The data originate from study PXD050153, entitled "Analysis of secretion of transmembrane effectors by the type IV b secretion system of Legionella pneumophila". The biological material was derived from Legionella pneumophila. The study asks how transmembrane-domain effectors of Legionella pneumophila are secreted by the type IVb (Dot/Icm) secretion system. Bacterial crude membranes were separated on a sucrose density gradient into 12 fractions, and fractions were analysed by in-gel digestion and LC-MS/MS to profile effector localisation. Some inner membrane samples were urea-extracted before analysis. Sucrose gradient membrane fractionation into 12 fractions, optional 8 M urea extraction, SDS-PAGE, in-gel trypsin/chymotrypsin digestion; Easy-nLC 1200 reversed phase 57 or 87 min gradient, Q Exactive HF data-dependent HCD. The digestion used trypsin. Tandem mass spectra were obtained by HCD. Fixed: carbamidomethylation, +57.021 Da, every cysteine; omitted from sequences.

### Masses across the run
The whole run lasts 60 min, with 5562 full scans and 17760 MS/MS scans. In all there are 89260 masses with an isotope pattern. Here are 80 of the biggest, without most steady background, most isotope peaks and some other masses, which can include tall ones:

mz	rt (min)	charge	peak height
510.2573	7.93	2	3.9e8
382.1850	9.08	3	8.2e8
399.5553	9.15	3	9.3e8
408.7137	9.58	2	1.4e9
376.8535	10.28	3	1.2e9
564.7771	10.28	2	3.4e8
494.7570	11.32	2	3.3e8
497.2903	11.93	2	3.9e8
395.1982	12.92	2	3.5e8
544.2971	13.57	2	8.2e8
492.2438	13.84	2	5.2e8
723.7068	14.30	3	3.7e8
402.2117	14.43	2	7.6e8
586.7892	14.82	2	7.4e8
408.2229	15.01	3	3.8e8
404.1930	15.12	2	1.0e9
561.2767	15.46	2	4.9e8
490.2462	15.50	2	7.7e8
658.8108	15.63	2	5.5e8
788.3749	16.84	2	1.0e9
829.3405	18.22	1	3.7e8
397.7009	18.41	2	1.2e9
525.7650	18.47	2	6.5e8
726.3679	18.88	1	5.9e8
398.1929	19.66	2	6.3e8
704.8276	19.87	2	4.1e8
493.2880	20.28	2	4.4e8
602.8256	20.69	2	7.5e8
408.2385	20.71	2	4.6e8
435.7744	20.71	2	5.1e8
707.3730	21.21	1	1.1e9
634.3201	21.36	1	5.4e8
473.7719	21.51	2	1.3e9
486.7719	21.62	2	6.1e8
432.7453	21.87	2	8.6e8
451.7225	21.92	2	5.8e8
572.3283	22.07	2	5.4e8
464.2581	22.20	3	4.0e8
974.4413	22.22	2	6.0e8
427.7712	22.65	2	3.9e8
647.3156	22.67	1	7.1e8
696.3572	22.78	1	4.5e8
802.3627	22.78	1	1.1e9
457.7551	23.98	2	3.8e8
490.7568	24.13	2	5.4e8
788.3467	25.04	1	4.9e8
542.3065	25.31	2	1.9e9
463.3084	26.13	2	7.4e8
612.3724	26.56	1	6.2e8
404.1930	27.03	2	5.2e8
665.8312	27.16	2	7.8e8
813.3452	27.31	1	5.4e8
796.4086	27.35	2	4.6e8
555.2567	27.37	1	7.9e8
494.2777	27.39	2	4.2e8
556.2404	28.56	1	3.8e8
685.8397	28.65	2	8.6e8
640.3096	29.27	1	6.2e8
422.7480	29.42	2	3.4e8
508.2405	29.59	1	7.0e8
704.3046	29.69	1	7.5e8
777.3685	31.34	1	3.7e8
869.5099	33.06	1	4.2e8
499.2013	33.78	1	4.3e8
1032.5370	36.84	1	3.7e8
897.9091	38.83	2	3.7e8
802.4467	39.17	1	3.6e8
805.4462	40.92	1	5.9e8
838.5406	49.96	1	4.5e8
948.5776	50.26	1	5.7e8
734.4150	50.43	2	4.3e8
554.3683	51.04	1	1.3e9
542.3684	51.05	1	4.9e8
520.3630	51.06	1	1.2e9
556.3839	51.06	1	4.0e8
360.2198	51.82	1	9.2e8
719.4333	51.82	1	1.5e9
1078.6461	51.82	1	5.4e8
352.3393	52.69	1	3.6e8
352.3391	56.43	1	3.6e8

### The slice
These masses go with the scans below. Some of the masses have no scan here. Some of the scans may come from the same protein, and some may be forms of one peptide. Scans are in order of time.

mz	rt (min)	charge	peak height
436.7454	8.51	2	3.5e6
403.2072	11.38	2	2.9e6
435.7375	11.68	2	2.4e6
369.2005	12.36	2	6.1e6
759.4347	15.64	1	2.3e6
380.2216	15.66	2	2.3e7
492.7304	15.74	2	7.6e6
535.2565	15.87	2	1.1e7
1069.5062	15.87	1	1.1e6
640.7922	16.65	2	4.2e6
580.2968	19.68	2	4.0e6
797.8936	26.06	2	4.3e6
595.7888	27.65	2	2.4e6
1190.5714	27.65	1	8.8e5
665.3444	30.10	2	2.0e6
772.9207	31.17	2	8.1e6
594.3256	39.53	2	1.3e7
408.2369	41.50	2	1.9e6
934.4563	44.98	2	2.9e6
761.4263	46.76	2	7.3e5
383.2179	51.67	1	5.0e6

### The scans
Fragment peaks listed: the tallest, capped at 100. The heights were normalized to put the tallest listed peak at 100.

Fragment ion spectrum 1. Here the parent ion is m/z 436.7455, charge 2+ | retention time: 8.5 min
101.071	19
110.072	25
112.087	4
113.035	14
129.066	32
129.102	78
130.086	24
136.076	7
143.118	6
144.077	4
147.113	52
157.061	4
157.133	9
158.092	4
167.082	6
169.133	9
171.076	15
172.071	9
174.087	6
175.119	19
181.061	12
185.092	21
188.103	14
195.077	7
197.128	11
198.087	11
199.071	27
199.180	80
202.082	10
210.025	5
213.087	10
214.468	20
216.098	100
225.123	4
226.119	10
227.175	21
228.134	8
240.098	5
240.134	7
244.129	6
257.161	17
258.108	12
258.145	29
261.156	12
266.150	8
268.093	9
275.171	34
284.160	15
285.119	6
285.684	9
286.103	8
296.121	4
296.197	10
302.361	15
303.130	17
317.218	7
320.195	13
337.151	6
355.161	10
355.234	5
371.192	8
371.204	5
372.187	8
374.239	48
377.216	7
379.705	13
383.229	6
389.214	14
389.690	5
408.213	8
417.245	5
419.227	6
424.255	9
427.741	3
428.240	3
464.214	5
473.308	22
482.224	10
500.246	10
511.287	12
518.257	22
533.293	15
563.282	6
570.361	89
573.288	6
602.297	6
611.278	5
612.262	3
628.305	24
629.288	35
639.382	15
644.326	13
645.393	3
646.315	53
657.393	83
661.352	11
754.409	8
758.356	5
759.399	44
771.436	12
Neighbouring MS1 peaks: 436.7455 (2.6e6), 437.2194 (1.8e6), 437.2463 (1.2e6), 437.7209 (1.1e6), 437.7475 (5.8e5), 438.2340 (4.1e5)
Candidates, best first: {"TNSPVVQK": "99%"}
Explained peaks: 147.11: y(1) +K, 275.17: y(2) +Q, 374.24: y(3) +V, 473.31: y(4) +V, 570.36: y(5) +P, 285.68: y(5)++, 657.39: y(6) +S, 771.44: y(7) +N, 216.10: b(2) +TN, 303.13: b(3) +S, 129.10: y(1)-H2O, 130.09: y(1)-NH3, 257.16: y(2)-H2O, 258.15: y(2)-NH3, 639.38: y(6)-H2O, 320.20: y(6)-H2O++, 754.41: y(7)-NH3, 377.22: y(7)-H2O++, 198.09: b(2)-H2O, 199.07: b(2)-NH3, 285.12: b(3)-H2O, 286.10: b(3)-NH3, 482.22: b(5)-NH3, 188.10: a(2), 427.74: precursor-H2O++, 266.15: SPV-H2O internal, 284.16: SPV internal, 296.20: PVV internal, 383.23: SPVV internal, 424.26: PVVQ internal, 101.07: immonium Q, 428.24: precursor-H2O++ isotope

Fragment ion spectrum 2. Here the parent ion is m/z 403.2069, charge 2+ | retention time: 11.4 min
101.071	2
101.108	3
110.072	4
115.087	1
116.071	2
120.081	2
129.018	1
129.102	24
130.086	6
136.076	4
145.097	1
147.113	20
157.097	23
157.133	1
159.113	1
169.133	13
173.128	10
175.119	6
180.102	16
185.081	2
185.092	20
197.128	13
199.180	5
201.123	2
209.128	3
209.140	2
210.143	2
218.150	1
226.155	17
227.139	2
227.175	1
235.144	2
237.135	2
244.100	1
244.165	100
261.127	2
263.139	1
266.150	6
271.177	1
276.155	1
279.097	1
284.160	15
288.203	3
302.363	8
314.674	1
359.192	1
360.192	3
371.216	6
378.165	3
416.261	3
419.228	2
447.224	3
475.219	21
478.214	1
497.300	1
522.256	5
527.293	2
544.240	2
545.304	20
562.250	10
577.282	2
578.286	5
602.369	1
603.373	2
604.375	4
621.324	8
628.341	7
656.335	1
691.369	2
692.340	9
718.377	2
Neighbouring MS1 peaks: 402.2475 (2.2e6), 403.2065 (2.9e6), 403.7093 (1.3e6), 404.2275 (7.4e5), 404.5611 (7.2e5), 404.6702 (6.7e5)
Candidates, best first: {"SPVYDPK": "99%"}
Explained peaks: 147.11: y(1) +K, 244.17: y(2) +P, 359.19: y(3) +D, 522.26: y(4) +Y, 621.32: y(5) +V, 718.38: y(6) +P, 185.09: b(2) +SP, 284.16: b(3) +V, 447.22: b(4) +Y, 562.25: b(5) +D, 129.10: y(1)-H2O, 130.09: y(1)-NH3, 226.16: y(2)-H2O, 227.14: y(2)-NH3, 266.15: b(3)-H2O, 544.24: b(5)-H2O, 157.10: a(2), 419.23: a(4), 169.13: PV-CO internal, 197.13: PV internal, 235.14: VY-CO internal, 263.14: VY internal, 279.10: YD internal, 360.19: PVY internal, 378.17: VYD internal, 475.22: PVYD internal, 101.11: immonium K, 136.08: immonium Y

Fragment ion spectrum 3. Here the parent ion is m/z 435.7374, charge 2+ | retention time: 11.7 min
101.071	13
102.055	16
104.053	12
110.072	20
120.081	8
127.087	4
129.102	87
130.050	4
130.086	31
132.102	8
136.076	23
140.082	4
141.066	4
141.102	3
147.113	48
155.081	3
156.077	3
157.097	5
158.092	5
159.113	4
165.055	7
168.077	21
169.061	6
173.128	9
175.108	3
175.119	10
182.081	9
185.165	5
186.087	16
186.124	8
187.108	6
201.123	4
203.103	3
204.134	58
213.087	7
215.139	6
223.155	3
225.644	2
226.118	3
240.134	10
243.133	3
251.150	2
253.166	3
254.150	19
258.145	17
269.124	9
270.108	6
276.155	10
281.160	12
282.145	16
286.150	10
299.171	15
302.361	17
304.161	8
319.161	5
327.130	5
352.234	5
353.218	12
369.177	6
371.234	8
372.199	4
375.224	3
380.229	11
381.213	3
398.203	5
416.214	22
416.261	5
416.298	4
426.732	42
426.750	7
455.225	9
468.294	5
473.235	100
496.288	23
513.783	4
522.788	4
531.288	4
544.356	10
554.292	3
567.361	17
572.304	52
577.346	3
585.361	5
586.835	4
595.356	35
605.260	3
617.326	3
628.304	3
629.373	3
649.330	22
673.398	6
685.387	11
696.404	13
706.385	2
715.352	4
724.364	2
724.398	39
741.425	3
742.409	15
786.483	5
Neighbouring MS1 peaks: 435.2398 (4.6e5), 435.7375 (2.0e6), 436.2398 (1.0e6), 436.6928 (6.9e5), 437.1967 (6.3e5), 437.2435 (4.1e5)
Candidates, best first: {"QGIVGPDGK": "99%"}
Explained peaks: 147.11: y(1) +K, 204.13: y(2) +G, 319.16: y(3) +D, 416.21: y(4) +P, 473.24: y(5) +G, 572.30: y(6) +V, 685.39: y(7) +I, 742.41: y(8) +G, 186.09: b(2) +QG, 299.17: b(3) +I, 724.36: b(8), 129.10: y(1)-H2O, 130.09: y(1)-NH3, 186.12: y(2)-H2O, 187.11: y(2)-NH3, 398.20: y(4)-H2O, 455.23: y(5)-H2O, 554.29: y(6)-H2O, 724.40: y(8)-H2O, 168.08: b(2)-H2O, 169.06: b(2)-NH3, 281.16: b(3)-H2O, 282.15: b(3)-NH3, 380.23: b(4)-H2O, 381.21: b(4)-NH3, 649.33: b(7)-H2O, 101.07: a(1), 158.09: a(2), 426.73: precursor-H2O++, 127.09: GP-CO internal, 155.08: GP internal, 157.10: VG internal, 213.09: PD internal, 254.15: VGP internal, 270.11: GPD internal, 327.13: GPDG internal, 369.18: VGPD internal

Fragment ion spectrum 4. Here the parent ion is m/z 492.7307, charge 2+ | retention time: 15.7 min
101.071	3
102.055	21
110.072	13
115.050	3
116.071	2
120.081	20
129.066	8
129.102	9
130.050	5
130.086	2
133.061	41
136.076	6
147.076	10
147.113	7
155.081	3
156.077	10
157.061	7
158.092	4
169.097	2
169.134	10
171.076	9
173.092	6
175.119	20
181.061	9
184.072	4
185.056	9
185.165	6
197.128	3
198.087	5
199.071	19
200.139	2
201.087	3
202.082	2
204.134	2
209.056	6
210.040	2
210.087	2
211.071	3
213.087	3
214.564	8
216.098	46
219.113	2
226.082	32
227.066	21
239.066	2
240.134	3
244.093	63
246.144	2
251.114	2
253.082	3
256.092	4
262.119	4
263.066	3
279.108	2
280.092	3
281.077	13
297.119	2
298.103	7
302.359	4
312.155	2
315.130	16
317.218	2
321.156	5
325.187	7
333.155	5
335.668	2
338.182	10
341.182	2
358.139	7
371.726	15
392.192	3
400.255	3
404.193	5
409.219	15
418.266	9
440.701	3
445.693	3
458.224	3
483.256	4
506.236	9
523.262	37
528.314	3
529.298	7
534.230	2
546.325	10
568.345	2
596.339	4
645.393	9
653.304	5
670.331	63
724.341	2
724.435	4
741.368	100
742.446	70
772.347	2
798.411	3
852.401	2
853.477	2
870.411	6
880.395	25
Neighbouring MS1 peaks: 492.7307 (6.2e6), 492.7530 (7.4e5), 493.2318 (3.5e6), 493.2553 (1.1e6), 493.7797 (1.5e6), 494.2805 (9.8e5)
Candidates, best first: {"NEAFNAYR": "99%"}
Explained peaks: 175.12: y(1) +R, 338.18: y(2) +Y, 409.22: y(3) +A, 523.26: y(4) +N, 670.33: y(5) +F, 335.67: y(5)++, 741.37: y(6) +A, 870.41: y(7) +E, 244.09: b(2) +NE, 315.13: b(3) +A, 158.09: y(1)-NH3, 321.16: y(2)-NH3, 392.19: y(3)-NH3, 506.24: y(4)-NH3, 653.30: y(5)-NH3, 724.34: y(6)-NH3, 852.40: y(7)-H2O, 226.08: b(2)-H2O, 227.07: b(2)-NH3, 297.12: b(3)-H2O, 298.10: b(3)-NH3, 216.10: a(2), 173.09: EA-CO internal, 201.09: EA internal, 219.11: AF internal, 262.12: FN internal, 333.16: AFN internal, 404.19: AFNA internal, 102.06: immonium E, 120.08: immonium F, 136.08: immonium Y

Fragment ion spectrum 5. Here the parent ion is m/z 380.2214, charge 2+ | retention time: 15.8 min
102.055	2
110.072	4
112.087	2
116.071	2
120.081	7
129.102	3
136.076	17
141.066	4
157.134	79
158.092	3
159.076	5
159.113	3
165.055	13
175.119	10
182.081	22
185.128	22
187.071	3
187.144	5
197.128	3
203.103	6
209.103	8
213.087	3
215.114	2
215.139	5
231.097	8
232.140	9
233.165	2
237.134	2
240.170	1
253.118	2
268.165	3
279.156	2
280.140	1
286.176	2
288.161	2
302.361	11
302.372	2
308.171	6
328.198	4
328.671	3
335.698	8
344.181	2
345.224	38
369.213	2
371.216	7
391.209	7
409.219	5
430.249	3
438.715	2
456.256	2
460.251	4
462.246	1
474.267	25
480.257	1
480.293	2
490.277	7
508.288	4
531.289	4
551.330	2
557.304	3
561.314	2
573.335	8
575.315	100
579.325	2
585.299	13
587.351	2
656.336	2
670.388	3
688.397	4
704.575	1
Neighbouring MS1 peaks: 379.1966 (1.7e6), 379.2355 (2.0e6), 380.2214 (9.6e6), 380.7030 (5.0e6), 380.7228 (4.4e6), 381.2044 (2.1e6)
Candidates, best first: {"ALTELGR": "99%"}
Explained peaks: 175.12: y(1) +R, 232.14: y(2) +G, 345.22: y(3) +L, 474.27: y(4) +E, 575.32: y(5) +T, 288.16: y(5)++, 688.40: y(6) +L, 185.13: b(2) +AL, 286.18: b(3) +T, 158.09: y(1)-NH3, 215.11: y(2)-NH3, 328.20: y(3)-NH3, 456.26: y(4)-H2O, 557.30: y(5)-H2O, 279.16: y(5)-H2O++, 670.39: y(6)-H2O, 335.70: y(6)-H2O++, 268.17: b(3)-H2O, 157.13: a(2), 371.22: precursor-H2O++, 187.14: LT-CO internal, 197.13: LT-H2O internal, 203.10: TE-CO internal, 213.09: TE-H2O internal, 215.14: LT internal, 231.10: TE internal, 344.18: LTE internal, 102.06: immonium E, 112.09: immonium R-NH3

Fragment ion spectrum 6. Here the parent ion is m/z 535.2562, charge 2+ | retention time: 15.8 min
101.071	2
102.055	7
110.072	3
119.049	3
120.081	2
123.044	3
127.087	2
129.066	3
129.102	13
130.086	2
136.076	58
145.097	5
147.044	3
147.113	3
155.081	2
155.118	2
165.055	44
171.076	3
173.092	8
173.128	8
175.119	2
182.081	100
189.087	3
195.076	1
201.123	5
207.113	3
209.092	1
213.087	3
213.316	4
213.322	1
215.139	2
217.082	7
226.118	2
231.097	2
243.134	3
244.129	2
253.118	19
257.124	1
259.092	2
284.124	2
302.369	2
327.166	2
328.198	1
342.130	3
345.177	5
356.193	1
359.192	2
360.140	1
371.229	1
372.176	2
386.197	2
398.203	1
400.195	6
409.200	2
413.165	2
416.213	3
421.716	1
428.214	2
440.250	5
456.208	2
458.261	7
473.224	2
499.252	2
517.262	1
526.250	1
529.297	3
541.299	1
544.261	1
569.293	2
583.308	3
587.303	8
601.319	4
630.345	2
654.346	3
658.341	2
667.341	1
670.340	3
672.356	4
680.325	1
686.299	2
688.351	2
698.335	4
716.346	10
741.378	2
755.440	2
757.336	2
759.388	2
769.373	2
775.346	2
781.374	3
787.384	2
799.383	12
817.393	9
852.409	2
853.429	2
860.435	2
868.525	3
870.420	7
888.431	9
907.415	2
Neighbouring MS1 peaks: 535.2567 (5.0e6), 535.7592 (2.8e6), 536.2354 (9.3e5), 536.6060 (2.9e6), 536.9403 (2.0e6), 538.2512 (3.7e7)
Candidates, best first: {"TDKLEETAY": "99%"}
Explained peaks: 182.08: y(1) +Y, 253.12: y(2) +A, 853.43: y(7), 217.08: b(2) +TD, 345.18: b(3) +K, 458.26: b(4) +L, 587.30: b(5) +E, 716.35: b(6) +E, 817.39: b(7) +T, 409.20: b(7)++, 888.43: b(8) +A, 327.17: b(3)-H2O, 440.25: b(4)-H2O, 569.29: b(5)-H2O, 698.34: b(6)-H2O, 799.38: b(7)-H2O, 400.20: b(7)-H2O++, 870.42: b(8)-H2O, 189.09: a(2), 688.35: a(6), 860.44: a(8), 526.25: precursor-H2O++, 145.10: TA-CO internal, 155.08: TA-H2O internal, 173.09: TA internal, 213.09: ET-H2O internal, 215.14: LE-CO internal, 231.10: ET internal, 243.13: LE internal, 244.13: DK internal, 259.09: EE internal, 342.13: EET-H2O internal, 360.14: EET internal, 371.23: KLE internal, 372.18: LEE internal, 473.22: LEET internal, 102.06: immonium E, 136.08: immonium Y

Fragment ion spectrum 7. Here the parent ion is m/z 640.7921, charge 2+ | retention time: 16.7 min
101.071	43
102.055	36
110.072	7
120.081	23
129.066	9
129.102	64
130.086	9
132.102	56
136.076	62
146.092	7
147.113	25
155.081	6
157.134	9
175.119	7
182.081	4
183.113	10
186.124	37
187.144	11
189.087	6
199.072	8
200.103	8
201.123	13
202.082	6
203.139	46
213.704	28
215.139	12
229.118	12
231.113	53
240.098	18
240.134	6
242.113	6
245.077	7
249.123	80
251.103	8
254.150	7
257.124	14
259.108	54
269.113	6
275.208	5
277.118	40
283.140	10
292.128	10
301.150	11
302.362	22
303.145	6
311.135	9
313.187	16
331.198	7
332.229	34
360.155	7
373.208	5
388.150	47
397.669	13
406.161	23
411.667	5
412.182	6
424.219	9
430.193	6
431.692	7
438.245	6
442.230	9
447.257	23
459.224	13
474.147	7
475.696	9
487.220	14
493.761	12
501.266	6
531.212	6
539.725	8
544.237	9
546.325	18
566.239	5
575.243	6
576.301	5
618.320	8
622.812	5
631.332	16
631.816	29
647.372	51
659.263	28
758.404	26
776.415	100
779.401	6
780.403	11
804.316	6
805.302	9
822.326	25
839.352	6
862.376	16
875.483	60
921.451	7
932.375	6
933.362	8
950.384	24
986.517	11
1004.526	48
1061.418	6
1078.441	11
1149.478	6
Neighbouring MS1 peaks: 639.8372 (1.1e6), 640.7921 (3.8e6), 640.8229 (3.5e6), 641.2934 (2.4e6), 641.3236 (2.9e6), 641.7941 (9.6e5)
Candidates, best first: {"GKDENDYQQAL": "99%"}
Explained peaks: 132.10: y(1) +L, 203.14: y(2) +A, 331.20: y(3) +Q, 186.12: b(2) +GK, 301.15: b(3) +D, 430.19: b(4) +E, 544.24: b(5) +N, 659.26: b(6) +D, 822.33: b(7) +Y, 411.67: b(7)++, 950.38: b(8) +Q, 475.70: b(8)++, 1078.44: b(9) +Q, 539.73: b(9)++, 1149.48: b(10) +A, 575.24: b(10)++, 313.19: y(3)-H2O, 442.23: y(4)-NH3, 283.14: b(3)-H2O, 412.18: b(4)-H2O, 804.32: b(7)-H2O, 805.30: b(7)-NH3, 932.38: b(8)-H2O, 933.36: b(8)-NH3, 1061.42: b(9)-NH3, 531.21: b(9)-NH3++, 566.24: b(10)-H2O++, 474.15: DEND internal, 101.07: immonium Q, 102.06: immonium E, 136.08: immonium Y

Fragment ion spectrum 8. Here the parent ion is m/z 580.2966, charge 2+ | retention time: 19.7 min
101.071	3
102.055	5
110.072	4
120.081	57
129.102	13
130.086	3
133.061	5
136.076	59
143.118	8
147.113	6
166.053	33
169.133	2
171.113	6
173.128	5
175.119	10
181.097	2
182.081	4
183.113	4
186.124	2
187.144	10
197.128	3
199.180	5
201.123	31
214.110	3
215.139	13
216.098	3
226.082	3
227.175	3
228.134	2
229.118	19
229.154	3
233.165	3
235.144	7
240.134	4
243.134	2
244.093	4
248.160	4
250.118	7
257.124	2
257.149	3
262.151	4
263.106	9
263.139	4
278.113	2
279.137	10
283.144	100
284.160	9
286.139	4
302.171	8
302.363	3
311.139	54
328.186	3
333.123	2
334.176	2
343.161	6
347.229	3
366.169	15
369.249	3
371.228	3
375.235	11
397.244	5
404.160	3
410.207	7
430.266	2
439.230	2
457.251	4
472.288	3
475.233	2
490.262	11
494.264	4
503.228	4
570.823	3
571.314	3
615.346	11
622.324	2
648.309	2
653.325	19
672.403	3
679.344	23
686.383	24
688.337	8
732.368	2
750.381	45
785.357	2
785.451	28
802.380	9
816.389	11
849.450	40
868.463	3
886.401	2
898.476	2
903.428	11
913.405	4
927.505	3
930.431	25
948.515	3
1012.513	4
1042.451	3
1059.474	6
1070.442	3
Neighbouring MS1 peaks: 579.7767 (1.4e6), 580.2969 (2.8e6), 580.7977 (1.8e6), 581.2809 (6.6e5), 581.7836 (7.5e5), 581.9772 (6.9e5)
Candidates, best first: {"FYVAGQM(+15.99)VTK": "99%"}
Explained peaks: 147.11: y(1) +K, 248.16: y(2) +T, 347.23: y(3) +V, 494.26: y(4) +M(+15.99), 622.32: y(5) +Q, 679.34: y(6) +G, 750.38: y(7) +A, 849.45: y(8) +V, 1012.51: y(9) +Y, 311.14: b(2) +FY, 410.21: b(3) +V, 129.10: y(1)-H2O, 130.09: y(1)-NH3, 430.27: y(4)-CH4SO, 615.35: y(6)-CH4SO, 686.38: y(7)-CH4SO, 732.37: y(7)-H2O, 785.45: y(8)-CH4SO, 948.52: y(9)-CH4SO, 648.31: b(6)-H2O, 283.14: a(2), 143.12: VA-CO internal, 171.11: VA internal, 173.13: VT-CO internal, 183.11: VT-H2O internal, 201.12: VT internal, 228.13: VAG internal, 235.14: YV-CO internal, 257.12: AGQ internal, 263.14: YV internal, 333.12: GQM(+15.99) internal, 334.18: YVA internal, 404.16: AGQM(+15.99) internal, 101.07: immonium Q, 120.08: immonium F, 136.08: immonium Y

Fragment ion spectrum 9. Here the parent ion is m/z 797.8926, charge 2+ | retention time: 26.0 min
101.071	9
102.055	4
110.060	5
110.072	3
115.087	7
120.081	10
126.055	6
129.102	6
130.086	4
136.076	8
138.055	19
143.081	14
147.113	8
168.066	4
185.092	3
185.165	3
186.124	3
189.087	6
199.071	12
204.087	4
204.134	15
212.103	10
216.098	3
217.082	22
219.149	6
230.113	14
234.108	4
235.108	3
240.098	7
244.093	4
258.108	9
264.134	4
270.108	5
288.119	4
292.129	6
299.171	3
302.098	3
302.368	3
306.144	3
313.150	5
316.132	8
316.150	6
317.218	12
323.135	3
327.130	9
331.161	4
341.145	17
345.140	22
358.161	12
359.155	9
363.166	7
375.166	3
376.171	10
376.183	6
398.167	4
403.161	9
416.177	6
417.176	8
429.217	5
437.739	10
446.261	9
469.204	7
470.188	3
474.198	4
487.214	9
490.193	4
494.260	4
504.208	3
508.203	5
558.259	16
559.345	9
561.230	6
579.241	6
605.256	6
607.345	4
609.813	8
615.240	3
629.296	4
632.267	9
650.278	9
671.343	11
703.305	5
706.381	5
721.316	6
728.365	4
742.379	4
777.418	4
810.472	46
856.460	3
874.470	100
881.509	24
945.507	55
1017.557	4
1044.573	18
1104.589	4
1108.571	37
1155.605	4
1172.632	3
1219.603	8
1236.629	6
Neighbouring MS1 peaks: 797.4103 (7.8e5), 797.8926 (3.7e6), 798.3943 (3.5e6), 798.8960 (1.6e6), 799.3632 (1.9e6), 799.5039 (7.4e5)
Candidates, best first: {"AASEQYAPAM(+15.99)LELGK": "99%"}
Explained peaks: 147.11: y(1) +K, 204.13: y(2) +G, 317.22: y(3) +L, 446.26: y(4) +E, 559.35: y(5) +L, 706.38: y(6) +M(+15.99), 777.42: y(7) +A, 874.47: y(8) +P, 437.74: y(8)++, 945.51: y(9) +A, 1108.57: y(10) +Y, 1236.63: y(11) +Q, 143.08: b(2) +AA, 230.11: b(3) +S, 359.16: b(4) +E, 487.21: b(5) +Q, 650.28: b(6) +Y, 721.32: b(7) +A, 129.10: y(1)-H2O, 130.09: y(1)-NH3, 186.12: y(2)-H2O, 810.47: y(8)-CH4SO, 856.46: y(8)-H2O, 881.51: y(9)-CH4SO, 1044.57: y(10)-CH4SO, 1172.63: y(11)-CH4SO, 1219.60: y(11)-NH3, 609.81: y(11)-H2O++, 212.10: b(3)-H2O, 341.15: b(4)-H2O, 469.20: b(5)-H2O, 470.19: b(5)-NH3, 632.27: b(6)-H2O, 703.31: b(7)-H2O, 115.09: a(2), 331.16: a(4), 189.09: SE-CO internal, 199.07: SE-H2O internal, 217.08: SE internal, 235.11: YA internal, 240.10: EQ-H2O internal, 258.11: EQ internal, 264.13: QY-CO internal, 270.11: ASE-H2O internal, 288.12: ASE internal, 292.13: QY internal, 316.13: PAM(+15.99) internal, 327.13: SEQ-H2O internal, 345.14: SEQ internal, 363.17: QYA internal, 416.18: ASEQ internal, 429.22: PAM(+15.99)L internal, 508.20: SEQY internal, 558.26: PAM(+15.99)LE internal, 671.34: PAM(+15.99)LEL internal, 101.07: immonium Q, 102.06: immonium E, 136.08: immonium Y

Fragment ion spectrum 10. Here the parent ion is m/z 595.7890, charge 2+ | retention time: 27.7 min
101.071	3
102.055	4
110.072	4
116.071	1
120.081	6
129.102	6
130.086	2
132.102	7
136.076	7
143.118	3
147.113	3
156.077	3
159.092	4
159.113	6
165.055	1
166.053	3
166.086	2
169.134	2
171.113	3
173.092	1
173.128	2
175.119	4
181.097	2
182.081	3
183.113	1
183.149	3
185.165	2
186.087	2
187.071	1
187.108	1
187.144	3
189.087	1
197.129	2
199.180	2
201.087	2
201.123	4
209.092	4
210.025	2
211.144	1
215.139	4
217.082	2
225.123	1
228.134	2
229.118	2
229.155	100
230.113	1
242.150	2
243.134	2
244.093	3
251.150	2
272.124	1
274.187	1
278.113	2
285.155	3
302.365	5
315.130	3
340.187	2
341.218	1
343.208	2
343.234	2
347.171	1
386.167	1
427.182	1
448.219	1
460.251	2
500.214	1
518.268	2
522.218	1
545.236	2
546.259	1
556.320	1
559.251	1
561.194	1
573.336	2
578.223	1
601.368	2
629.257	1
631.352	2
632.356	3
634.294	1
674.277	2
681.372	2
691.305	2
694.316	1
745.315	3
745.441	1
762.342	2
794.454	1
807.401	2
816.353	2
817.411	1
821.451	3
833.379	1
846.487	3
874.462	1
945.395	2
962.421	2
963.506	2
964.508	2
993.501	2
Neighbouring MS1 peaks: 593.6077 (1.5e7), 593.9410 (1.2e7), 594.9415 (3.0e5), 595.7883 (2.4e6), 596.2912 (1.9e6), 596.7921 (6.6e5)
Candidates, best first: {"LGNYNEAAEPL": "99%"}
Explained peaks: 132.10: y(1) +L, 229.16: y(2) +P, 171.11: b(2) +LG, 285.16: b(3) +N, 448.22: b(4) +Y, 691.31: b(6) +NE, 762.34: b(7) +A, 833.38: b(8) +A, 962.42: b(9) +E, 211.14: y(2)-H2O, 340.19: y(3)-H2O, 545.24: b(5)-NH3, 674.28: b(6)-NH3, 745.32: b(7)-NH3, 816.35: b(8)-NH3, 945.40: b(9)-NH3, 143.12: a(2), 173.09: EA-CO internal, 201.09: EA internal, 244.09: NE internal, 272.12: EAA internal, 278.11: NY internal, 315.13: NEA internal, 386.17: NEAA internal, 102.06: immonium E, 136.08: immonium Y

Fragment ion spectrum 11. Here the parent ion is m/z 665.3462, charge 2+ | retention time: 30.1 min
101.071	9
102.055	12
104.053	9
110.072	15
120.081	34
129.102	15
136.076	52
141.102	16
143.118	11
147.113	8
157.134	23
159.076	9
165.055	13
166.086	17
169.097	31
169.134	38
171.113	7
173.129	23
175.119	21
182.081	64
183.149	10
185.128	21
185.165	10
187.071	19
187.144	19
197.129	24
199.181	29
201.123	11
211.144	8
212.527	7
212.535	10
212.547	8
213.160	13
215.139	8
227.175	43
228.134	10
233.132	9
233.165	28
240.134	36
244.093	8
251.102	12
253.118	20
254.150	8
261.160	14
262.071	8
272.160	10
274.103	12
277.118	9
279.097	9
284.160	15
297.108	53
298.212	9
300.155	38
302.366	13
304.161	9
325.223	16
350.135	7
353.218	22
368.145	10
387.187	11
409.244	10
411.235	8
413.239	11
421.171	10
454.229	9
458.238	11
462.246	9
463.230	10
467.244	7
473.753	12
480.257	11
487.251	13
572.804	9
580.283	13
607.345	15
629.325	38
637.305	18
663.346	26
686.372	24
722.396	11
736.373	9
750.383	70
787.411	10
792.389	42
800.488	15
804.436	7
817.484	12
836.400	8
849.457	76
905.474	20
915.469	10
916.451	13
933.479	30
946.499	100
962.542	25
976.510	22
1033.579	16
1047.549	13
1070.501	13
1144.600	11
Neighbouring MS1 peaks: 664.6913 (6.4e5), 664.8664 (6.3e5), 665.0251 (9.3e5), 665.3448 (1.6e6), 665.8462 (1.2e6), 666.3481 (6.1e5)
Candidates, best first: {"LGNSHAGIVLADY": "99%"}
Explained peaks: 182.08: y(1) +Y, 297.11: y(2) +D, 368.15: y(3) +A, 171.11: b(2) +LG, 580.28: b(6), 637.31: b(7) +G, 750.38: b(8) +I, 849.46: b(9) +V, 962.54: b(10) +L, 1033.58: b(11) +A, 279.10: y(2)-H2O, 350.14: y(3)-H2O, 143.12: a(2), 722.40: a(8), 300.16: LAD internal, 110.07: immonium H, 136.08: immonium Y

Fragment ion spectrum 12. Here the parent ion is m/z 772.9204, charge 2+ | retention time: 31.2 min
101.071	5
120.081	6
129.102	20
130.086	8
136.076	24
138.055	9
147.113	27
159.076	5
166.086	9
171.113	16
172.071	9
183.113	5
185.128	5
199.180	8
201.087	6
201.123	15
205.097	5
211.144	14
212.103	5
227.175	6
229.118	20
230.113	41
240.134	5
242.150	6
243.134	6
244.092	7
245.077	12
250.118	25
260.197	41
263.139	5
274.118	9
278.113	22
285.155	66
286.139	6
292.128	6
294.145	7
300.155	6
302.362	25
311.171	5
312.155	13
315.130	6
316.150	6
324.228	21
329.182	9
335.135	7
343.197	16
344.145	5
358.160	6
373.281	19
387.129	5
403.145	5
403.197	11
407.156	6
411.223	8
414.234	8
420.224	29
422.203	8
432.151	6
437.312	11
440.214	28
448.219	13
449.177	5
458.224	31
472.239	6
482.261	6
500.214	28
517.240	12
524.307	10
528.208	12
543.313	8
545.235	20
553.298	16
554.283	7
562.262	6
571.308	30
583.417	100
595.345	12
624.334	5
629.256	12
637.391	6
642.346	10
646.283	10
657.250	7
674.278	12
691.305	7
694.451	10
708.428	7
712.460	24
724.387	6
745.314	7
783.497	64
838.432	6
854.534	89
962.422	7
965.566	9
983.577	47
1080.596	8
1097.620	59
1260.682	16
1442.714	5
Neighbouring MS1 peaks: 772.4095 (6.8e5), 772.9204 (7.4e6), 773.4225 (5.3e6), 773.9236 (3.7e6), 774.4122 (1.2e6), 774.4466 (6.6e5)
Compared with scan 10, the neutral mass is about 354.26 Da heavier. Recurring here: scan 10's b(2), b(3), b(4), b(6) and b(9). Moved by the same mass: scan 10's y(2) to 583.42 (y(5) here).
Candidates, best first: {"LGNYNEAAEPLIIK": "99%"}
Explained peaks: 147.11: y(1) +K, 260.20: y(2) +I, 373.28: y(3) +I, 583.42: y(5) +PL, 712.46: y(6) +E, 783.50: y(7) +A, 854.53: y(8) +A, 983.58: y(9) +E, 1097.62: y(10) +N, 1260.68: y(11) +Y, 171.11: b(2) +LG, 285.16: b(3) +N, 448.22: b(4) +Y, 562.26: b(5) +N, 691.31: b(6) +E, 962.42: b(9) +AAE, 129.10: y(1)-H2O, 130.09: y(1)-NH3, 694.45: y(6)-H2O, 965.57: y(9)-H2O, 1080.60: y(10)-NH3, 545.24: b(5)-NH3, 674.28: b(6)-NH3, 745.31: b(7)-NH3, 420.22: a(4), 172.07: GN internal, 199.18: LI-CO internal, 201.09: EA internal, 211.14: PL internal, 227.18: LI internal, 244.09: NE internal, 250.12: NY-CO internal, 278.11: NY internal, 315.13: NEA internal, 324.23: PLI internal, 335.14: GNY internal, 407.16: YNE internal, 411.22: AEPL internal, 437.31: PLII internal, 449.18: GNYN internal, 136.08: immonium Y

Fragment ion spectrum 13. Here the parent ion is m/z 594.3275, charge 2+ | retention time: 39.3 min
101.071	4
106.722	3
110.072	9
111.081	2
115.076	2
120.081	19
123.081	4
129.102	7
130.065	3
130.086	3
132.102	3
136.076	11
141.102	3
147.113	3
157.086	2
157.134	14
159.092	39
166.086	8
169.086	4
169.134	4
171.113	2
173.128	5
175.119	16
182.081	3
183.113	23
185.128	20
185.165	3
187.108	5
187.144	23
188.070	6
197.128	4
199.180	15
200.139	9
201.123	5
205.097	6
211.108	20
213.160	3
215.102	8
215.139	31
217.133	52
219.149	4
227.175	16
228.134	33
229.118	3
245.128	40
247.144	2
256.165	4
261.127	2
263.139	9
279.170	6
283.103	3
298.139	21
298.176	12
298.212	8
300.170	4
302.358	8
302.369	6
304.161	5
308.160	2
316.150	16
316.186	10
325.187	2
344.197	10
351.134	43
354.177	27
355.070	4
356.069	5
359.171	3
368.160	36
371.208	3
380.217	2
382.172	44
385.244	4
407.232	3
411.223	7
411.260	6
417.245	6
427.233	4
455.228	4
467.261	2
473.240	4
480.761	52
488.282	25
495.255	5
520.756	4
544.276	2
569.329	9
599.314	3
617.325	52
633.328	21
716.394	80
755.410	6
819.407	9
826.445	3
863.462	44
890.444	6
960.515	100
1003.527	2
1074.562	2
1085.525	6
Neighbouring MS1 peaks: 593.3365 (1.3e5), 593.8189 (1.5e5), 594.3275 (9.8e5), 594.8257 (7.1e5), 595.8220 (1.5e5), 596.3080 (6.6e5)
Candidates, best first: {"LNPFVEALER": "99%"}
Explained peaks: 175.12: y(1) +R, 304.16: y(2) +E, 417.25: y(3) +L, 488.28: y(4) +A, 617.33: y(5) +E, 716.39: y(6) +V, 863.46: y(7) +F, 960.52: y(8) +P, 480.76: y(8)++, 1074.56: y(9) +N, 228.13: b(2) +LN, 325.19: b(3) +P, 599.31: y(5)-H2O, 211.11: b(2)-NH3, 308.16: b(3)-NH3, 455.23: b(4)-NH3, 200.14: a(2), 344.20: PFV internal, 359.17: NPF internal, 473.24: PFVE internal, 544.28: PFVEA internal, 120.08: immonium F

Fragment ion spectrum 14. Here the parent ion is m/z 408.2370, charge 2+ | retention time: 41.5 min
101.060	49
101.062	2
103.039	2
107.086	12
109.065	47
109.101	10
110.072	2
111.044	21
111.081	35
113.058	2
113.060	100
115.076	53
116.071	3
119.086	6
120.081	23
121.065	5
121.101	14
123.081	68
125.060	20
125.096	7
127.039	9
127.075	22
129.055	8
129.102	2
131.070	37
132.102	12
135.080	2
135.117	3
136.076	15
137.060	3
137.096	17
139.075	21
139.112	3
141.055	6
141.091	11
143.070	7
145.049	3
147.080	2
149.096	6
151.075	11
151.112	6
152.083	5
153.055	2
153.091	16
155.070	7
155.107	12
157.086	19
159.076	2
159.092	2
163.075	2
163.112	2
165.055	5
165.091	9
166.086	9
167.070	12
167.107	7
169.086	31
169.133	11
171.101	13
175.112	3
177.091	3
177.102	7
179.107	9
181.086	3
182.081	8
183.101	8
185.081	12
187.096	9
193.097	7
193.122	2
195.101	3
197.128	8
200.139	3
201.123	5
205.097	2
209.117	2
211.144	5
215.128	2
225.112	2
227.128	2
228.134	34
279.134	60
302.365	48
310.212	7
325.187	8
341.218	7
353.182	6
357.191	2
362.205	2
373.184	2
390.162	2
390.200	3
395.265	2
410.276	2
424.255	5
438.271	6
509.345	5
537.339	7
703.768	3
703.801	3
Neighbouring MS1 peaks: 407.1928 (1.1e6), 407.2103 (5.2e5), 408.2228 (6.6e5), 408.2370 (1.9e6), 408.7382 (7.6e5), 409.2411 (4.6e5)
Candidates, best first: {"LNLPVPY": "35%"}
Explained peaks: 182.08: y(1) +Y, 279.13: y(2) +P, 228.13: b(2) +LN, 341.22: b(3) +L, 438.27: b(4) +P, 537.34: b(5) +V, 200.14: a(2), 410.28: a(4), 509.35: a(5), 136.08: immonium Y

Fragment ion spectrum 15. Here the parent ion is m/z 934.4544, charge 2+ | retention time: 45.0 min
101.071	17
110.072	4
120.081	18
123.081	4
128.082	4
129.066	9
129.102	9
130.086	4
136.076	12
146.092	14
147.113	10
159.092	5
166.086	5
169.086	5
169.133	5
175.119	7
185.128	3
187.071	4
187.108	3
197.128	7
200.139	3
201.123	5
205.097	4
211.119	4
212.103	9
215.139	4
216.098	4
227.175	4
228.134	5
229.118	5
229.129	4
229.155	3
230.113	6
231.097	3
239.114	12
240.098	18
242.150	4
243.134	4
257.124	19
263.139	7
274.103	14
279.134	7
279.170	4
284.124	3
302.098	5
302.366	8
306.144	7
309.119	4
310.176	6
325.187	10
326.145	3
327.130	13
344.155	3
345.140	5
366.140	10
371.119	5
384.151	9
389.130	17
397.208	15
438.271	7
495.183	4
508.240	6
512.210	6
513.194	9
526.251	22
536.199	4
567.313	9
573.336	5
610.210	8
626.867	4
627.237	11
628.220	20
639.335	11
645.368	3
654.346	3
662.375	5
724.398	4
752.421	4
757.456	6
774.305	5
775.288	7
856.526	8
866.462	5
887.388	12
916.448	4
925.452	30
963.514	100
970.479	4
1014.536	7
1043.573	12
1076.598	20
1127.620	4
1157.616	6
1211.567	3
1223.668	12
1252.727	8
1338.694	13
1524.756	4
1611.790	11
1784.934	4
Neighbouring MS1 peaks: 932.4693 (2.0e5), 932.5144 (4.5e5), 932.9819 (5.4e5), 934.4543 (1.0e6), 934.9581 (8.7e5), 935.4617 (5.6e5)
Candidates, best first: {"QQSGEDFLPNLIESYK": "99%"}
Explained peaks: 147.11: y(1) +K, 310.18: y(2) +Y, 397.21: y(3) +S, 526.25: y(4) +E, 639.34: y(5) +I, 752.42: y(6) +L, 866.46: y(7) +N, 963.51: y(8) +P, 1076.60: y(9) +L, 1223.67: y(10) +F, 1338.69: y(11) +D, 1524.76: y(13) +GE, 1611.79: y(14) +S, 257.12: b(2) +QQ, 344.16: b(3) +S, 129.10: y(1)-H2O, 130.09: y(1)-NH3, 508.24: y(4)-H2O, 239.11: b(2)-H2O, 240.10: b(2)-NH3, 326.15: b(3)-H2O, 327.13: b(3)-NH3, 384.15: b(4)-NH3, 512.21: b(5)-H2O, 513.19: b(5)-NH3, 627.24: b(6)-H2O, 628.22: b(6)-NH3, 774.31: b(7)-H2O, 775.29: b(7)-NH3, 887.39: b(8)-H2O, 1211.57: b(11)-H2O, 101.07: a(1), 229.13: a(2), 925.45: precursor-H2O++, 187.07: GE internal, 200.14: NL-CO internal, 212.10: PN internal, 215.14: IE-CO internal, 216.10: QS internal, 227.18: LI internal, 228.13: NL internal, 243.13: IE internal, 274.10: SGE internal, 302.10: GED internal, 325.19: LPN internal, 389.13: SGED internal, 438.27: LPNL internal, 567.31: PNLIE internal, 654.35: PNLIES internal, 120.08: immonium F, 136.08: immonium Y

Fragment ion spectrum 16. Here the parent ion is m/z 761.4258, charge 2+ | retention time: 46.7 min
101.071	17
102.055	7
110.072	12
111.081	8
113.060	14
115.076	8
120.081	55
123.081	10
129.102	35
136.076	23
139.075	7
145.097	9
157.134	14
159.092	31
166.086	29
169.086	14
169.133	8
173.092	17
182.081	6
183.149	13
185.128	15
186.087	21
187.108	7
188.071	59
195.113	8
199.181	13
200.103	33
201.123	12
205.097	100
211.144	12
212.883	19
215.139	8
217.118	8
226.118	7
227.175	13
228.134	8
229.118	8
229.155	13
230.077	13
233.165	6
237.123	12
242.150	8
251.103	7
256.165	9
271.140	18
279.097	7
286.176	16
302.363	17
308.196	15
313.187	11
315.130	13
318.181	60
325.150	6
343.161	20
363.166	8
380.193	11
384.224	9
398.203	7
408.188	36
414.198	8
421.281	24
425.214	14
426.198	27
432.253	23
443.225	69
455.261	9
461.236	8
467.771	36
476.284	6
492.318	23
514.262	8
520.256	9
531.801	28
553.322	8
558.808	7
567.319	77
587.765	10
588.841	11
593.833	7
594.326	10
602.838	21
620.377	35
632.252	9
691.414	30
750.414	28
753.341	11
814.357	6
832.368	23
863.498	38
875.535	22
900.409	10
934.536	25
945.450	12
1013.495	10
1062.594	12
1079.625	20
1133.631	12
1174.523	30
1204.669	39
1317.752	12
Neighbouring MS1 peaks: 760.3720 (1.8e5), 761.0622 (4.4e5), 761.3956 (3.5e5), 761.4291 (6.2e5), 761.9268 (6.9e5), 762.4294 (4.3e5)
Candidates, best first: {"KNAEPPLLAQAALW": "99%"}
Explained peaks: 205.10: y(1) +W, 318.18: y(2) +L, 1079.63: y(10), 443.23: b(4), 750.41: b(7) +PPL, 863.50: b(8) +L, 432.25: b(8)++, 934.54: b(9) +A, 467.77: b(9)++, 1062.59: b(10) +Q, 531.80: b(10)++, 1133.63: b(11) +A, 567.32: b(11)++, 1204.67: b(12) +A, 602.84: b(12)++, 1317.75: b(13) +L, 226.12: b(2)-NH3, 425.21: b(4)-H2O, 426.20: b(4)-NH3, 558.81: b(11)-NH3++, 593.83: b(12)-H2O++, 594.33: b(12)-NH3++, 256.17: AAL internal, 271.14: AQA internal, 308.20: PPL internal, 313.19: LAQ internal, 315.13: NAE internal, 384.22: LAQA internal, 421.28: PPLL internal, 492.32: PPLLA internal, 620.38: PPLLAQ internal, 101.07: immonium Q, 102.06: immonium E, 159.09: immonium W

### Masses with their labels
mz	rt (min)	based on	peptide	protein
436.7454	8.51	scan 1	TNSPVVQK	Enhanced entry protein EnhC (A0AAN5SZC6)
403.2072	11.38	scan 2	SPVYDPK	Enhanced entry protein EnhC (A0AAN5SZC6)
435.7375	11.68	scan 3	QGIVGPDGK	Enhanced entry protein EnhC (A0AAN5SZC6)
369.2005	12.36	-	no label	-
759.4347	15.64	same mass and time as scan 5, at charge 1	ALTELGR	Enhanced entry protein EnhC (A0AAN5SZC6)
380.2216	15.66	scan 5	ALTELGR	Enhanced entry protein EnhC (A0AAN5SZC6)
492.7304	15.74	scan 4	NEAFNAYR	Enhanced entry protein EnhC (A0AAN5SZC6)
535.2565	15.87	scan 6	TDKLEETAY	Enhanced entry protein EnhC (A0AAN5SZC6)
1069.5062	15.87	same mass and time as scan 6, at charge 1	TDKLEETAY	Enhanced entry protein EnhC (A0AAN5SZC6)
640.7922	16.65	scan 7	GKDENDYQQAL	Enhanced entry protein EnhC (A0AAN5SZC6)
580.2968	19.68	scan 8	FYVAGQM(+15.99)VTK	Enhanced entry protein EnhC (A0AAN5SZC6)
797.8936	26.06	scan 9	AASEQYAPAM(+15.99)LELGK	Enhanced entry protein EnhC (A0AAN5SZC6)
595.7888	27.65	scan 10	LGNYNEAAEPL	Enhanced entry protein EnhC (A0AAN5SZC6)
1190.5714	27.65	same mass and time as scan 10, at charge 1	LGNYNEAAEPL	Enhanced entry protein EnhC (A0AAN5SZC6)
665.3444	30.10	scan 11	LGNSHAGIVLADY	Enhanced entry protein EnhC (A0AAN5SZC6)
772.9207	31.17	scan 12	LGNYNEAAEPLIIK	Enhanced entry protein EnhC (A0AAN5SZC6)
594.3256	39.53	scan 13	LNPFVEALER	Enhanced entry protein EnhC (A0AAN5SZC6)
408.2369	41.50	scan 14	LNLPVPY (only a guess)	Enhanced entry protein EnhC (A0AAN5SZC6), if the peptide is right
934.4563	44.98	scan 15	QQSGEDFLPNLIESYK	Enhanced entry protein EnhC (A0AAN5SZC6)
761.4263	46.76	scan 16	KNAEPPLLAQAALW	Enhanced entry protein EnhC (A0AAN5SZC6)
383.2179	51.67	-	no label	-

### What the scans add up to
- Scans 1, 2, 3, 4, 5, 6, 7, 8, 9, 10, 11, 12, 13, 15 and 16: 15 peptides of Enhanced entry protein EnhC (JBJ86_00680, A0AAN5SZC6). These scans cover residues 22-43, 190-206, 218-232, 270-276, 327-340, 346-354, 429-446, 548-558, 582-590 and 772-800 of its 1200 residues. Scan 14 may belong here too.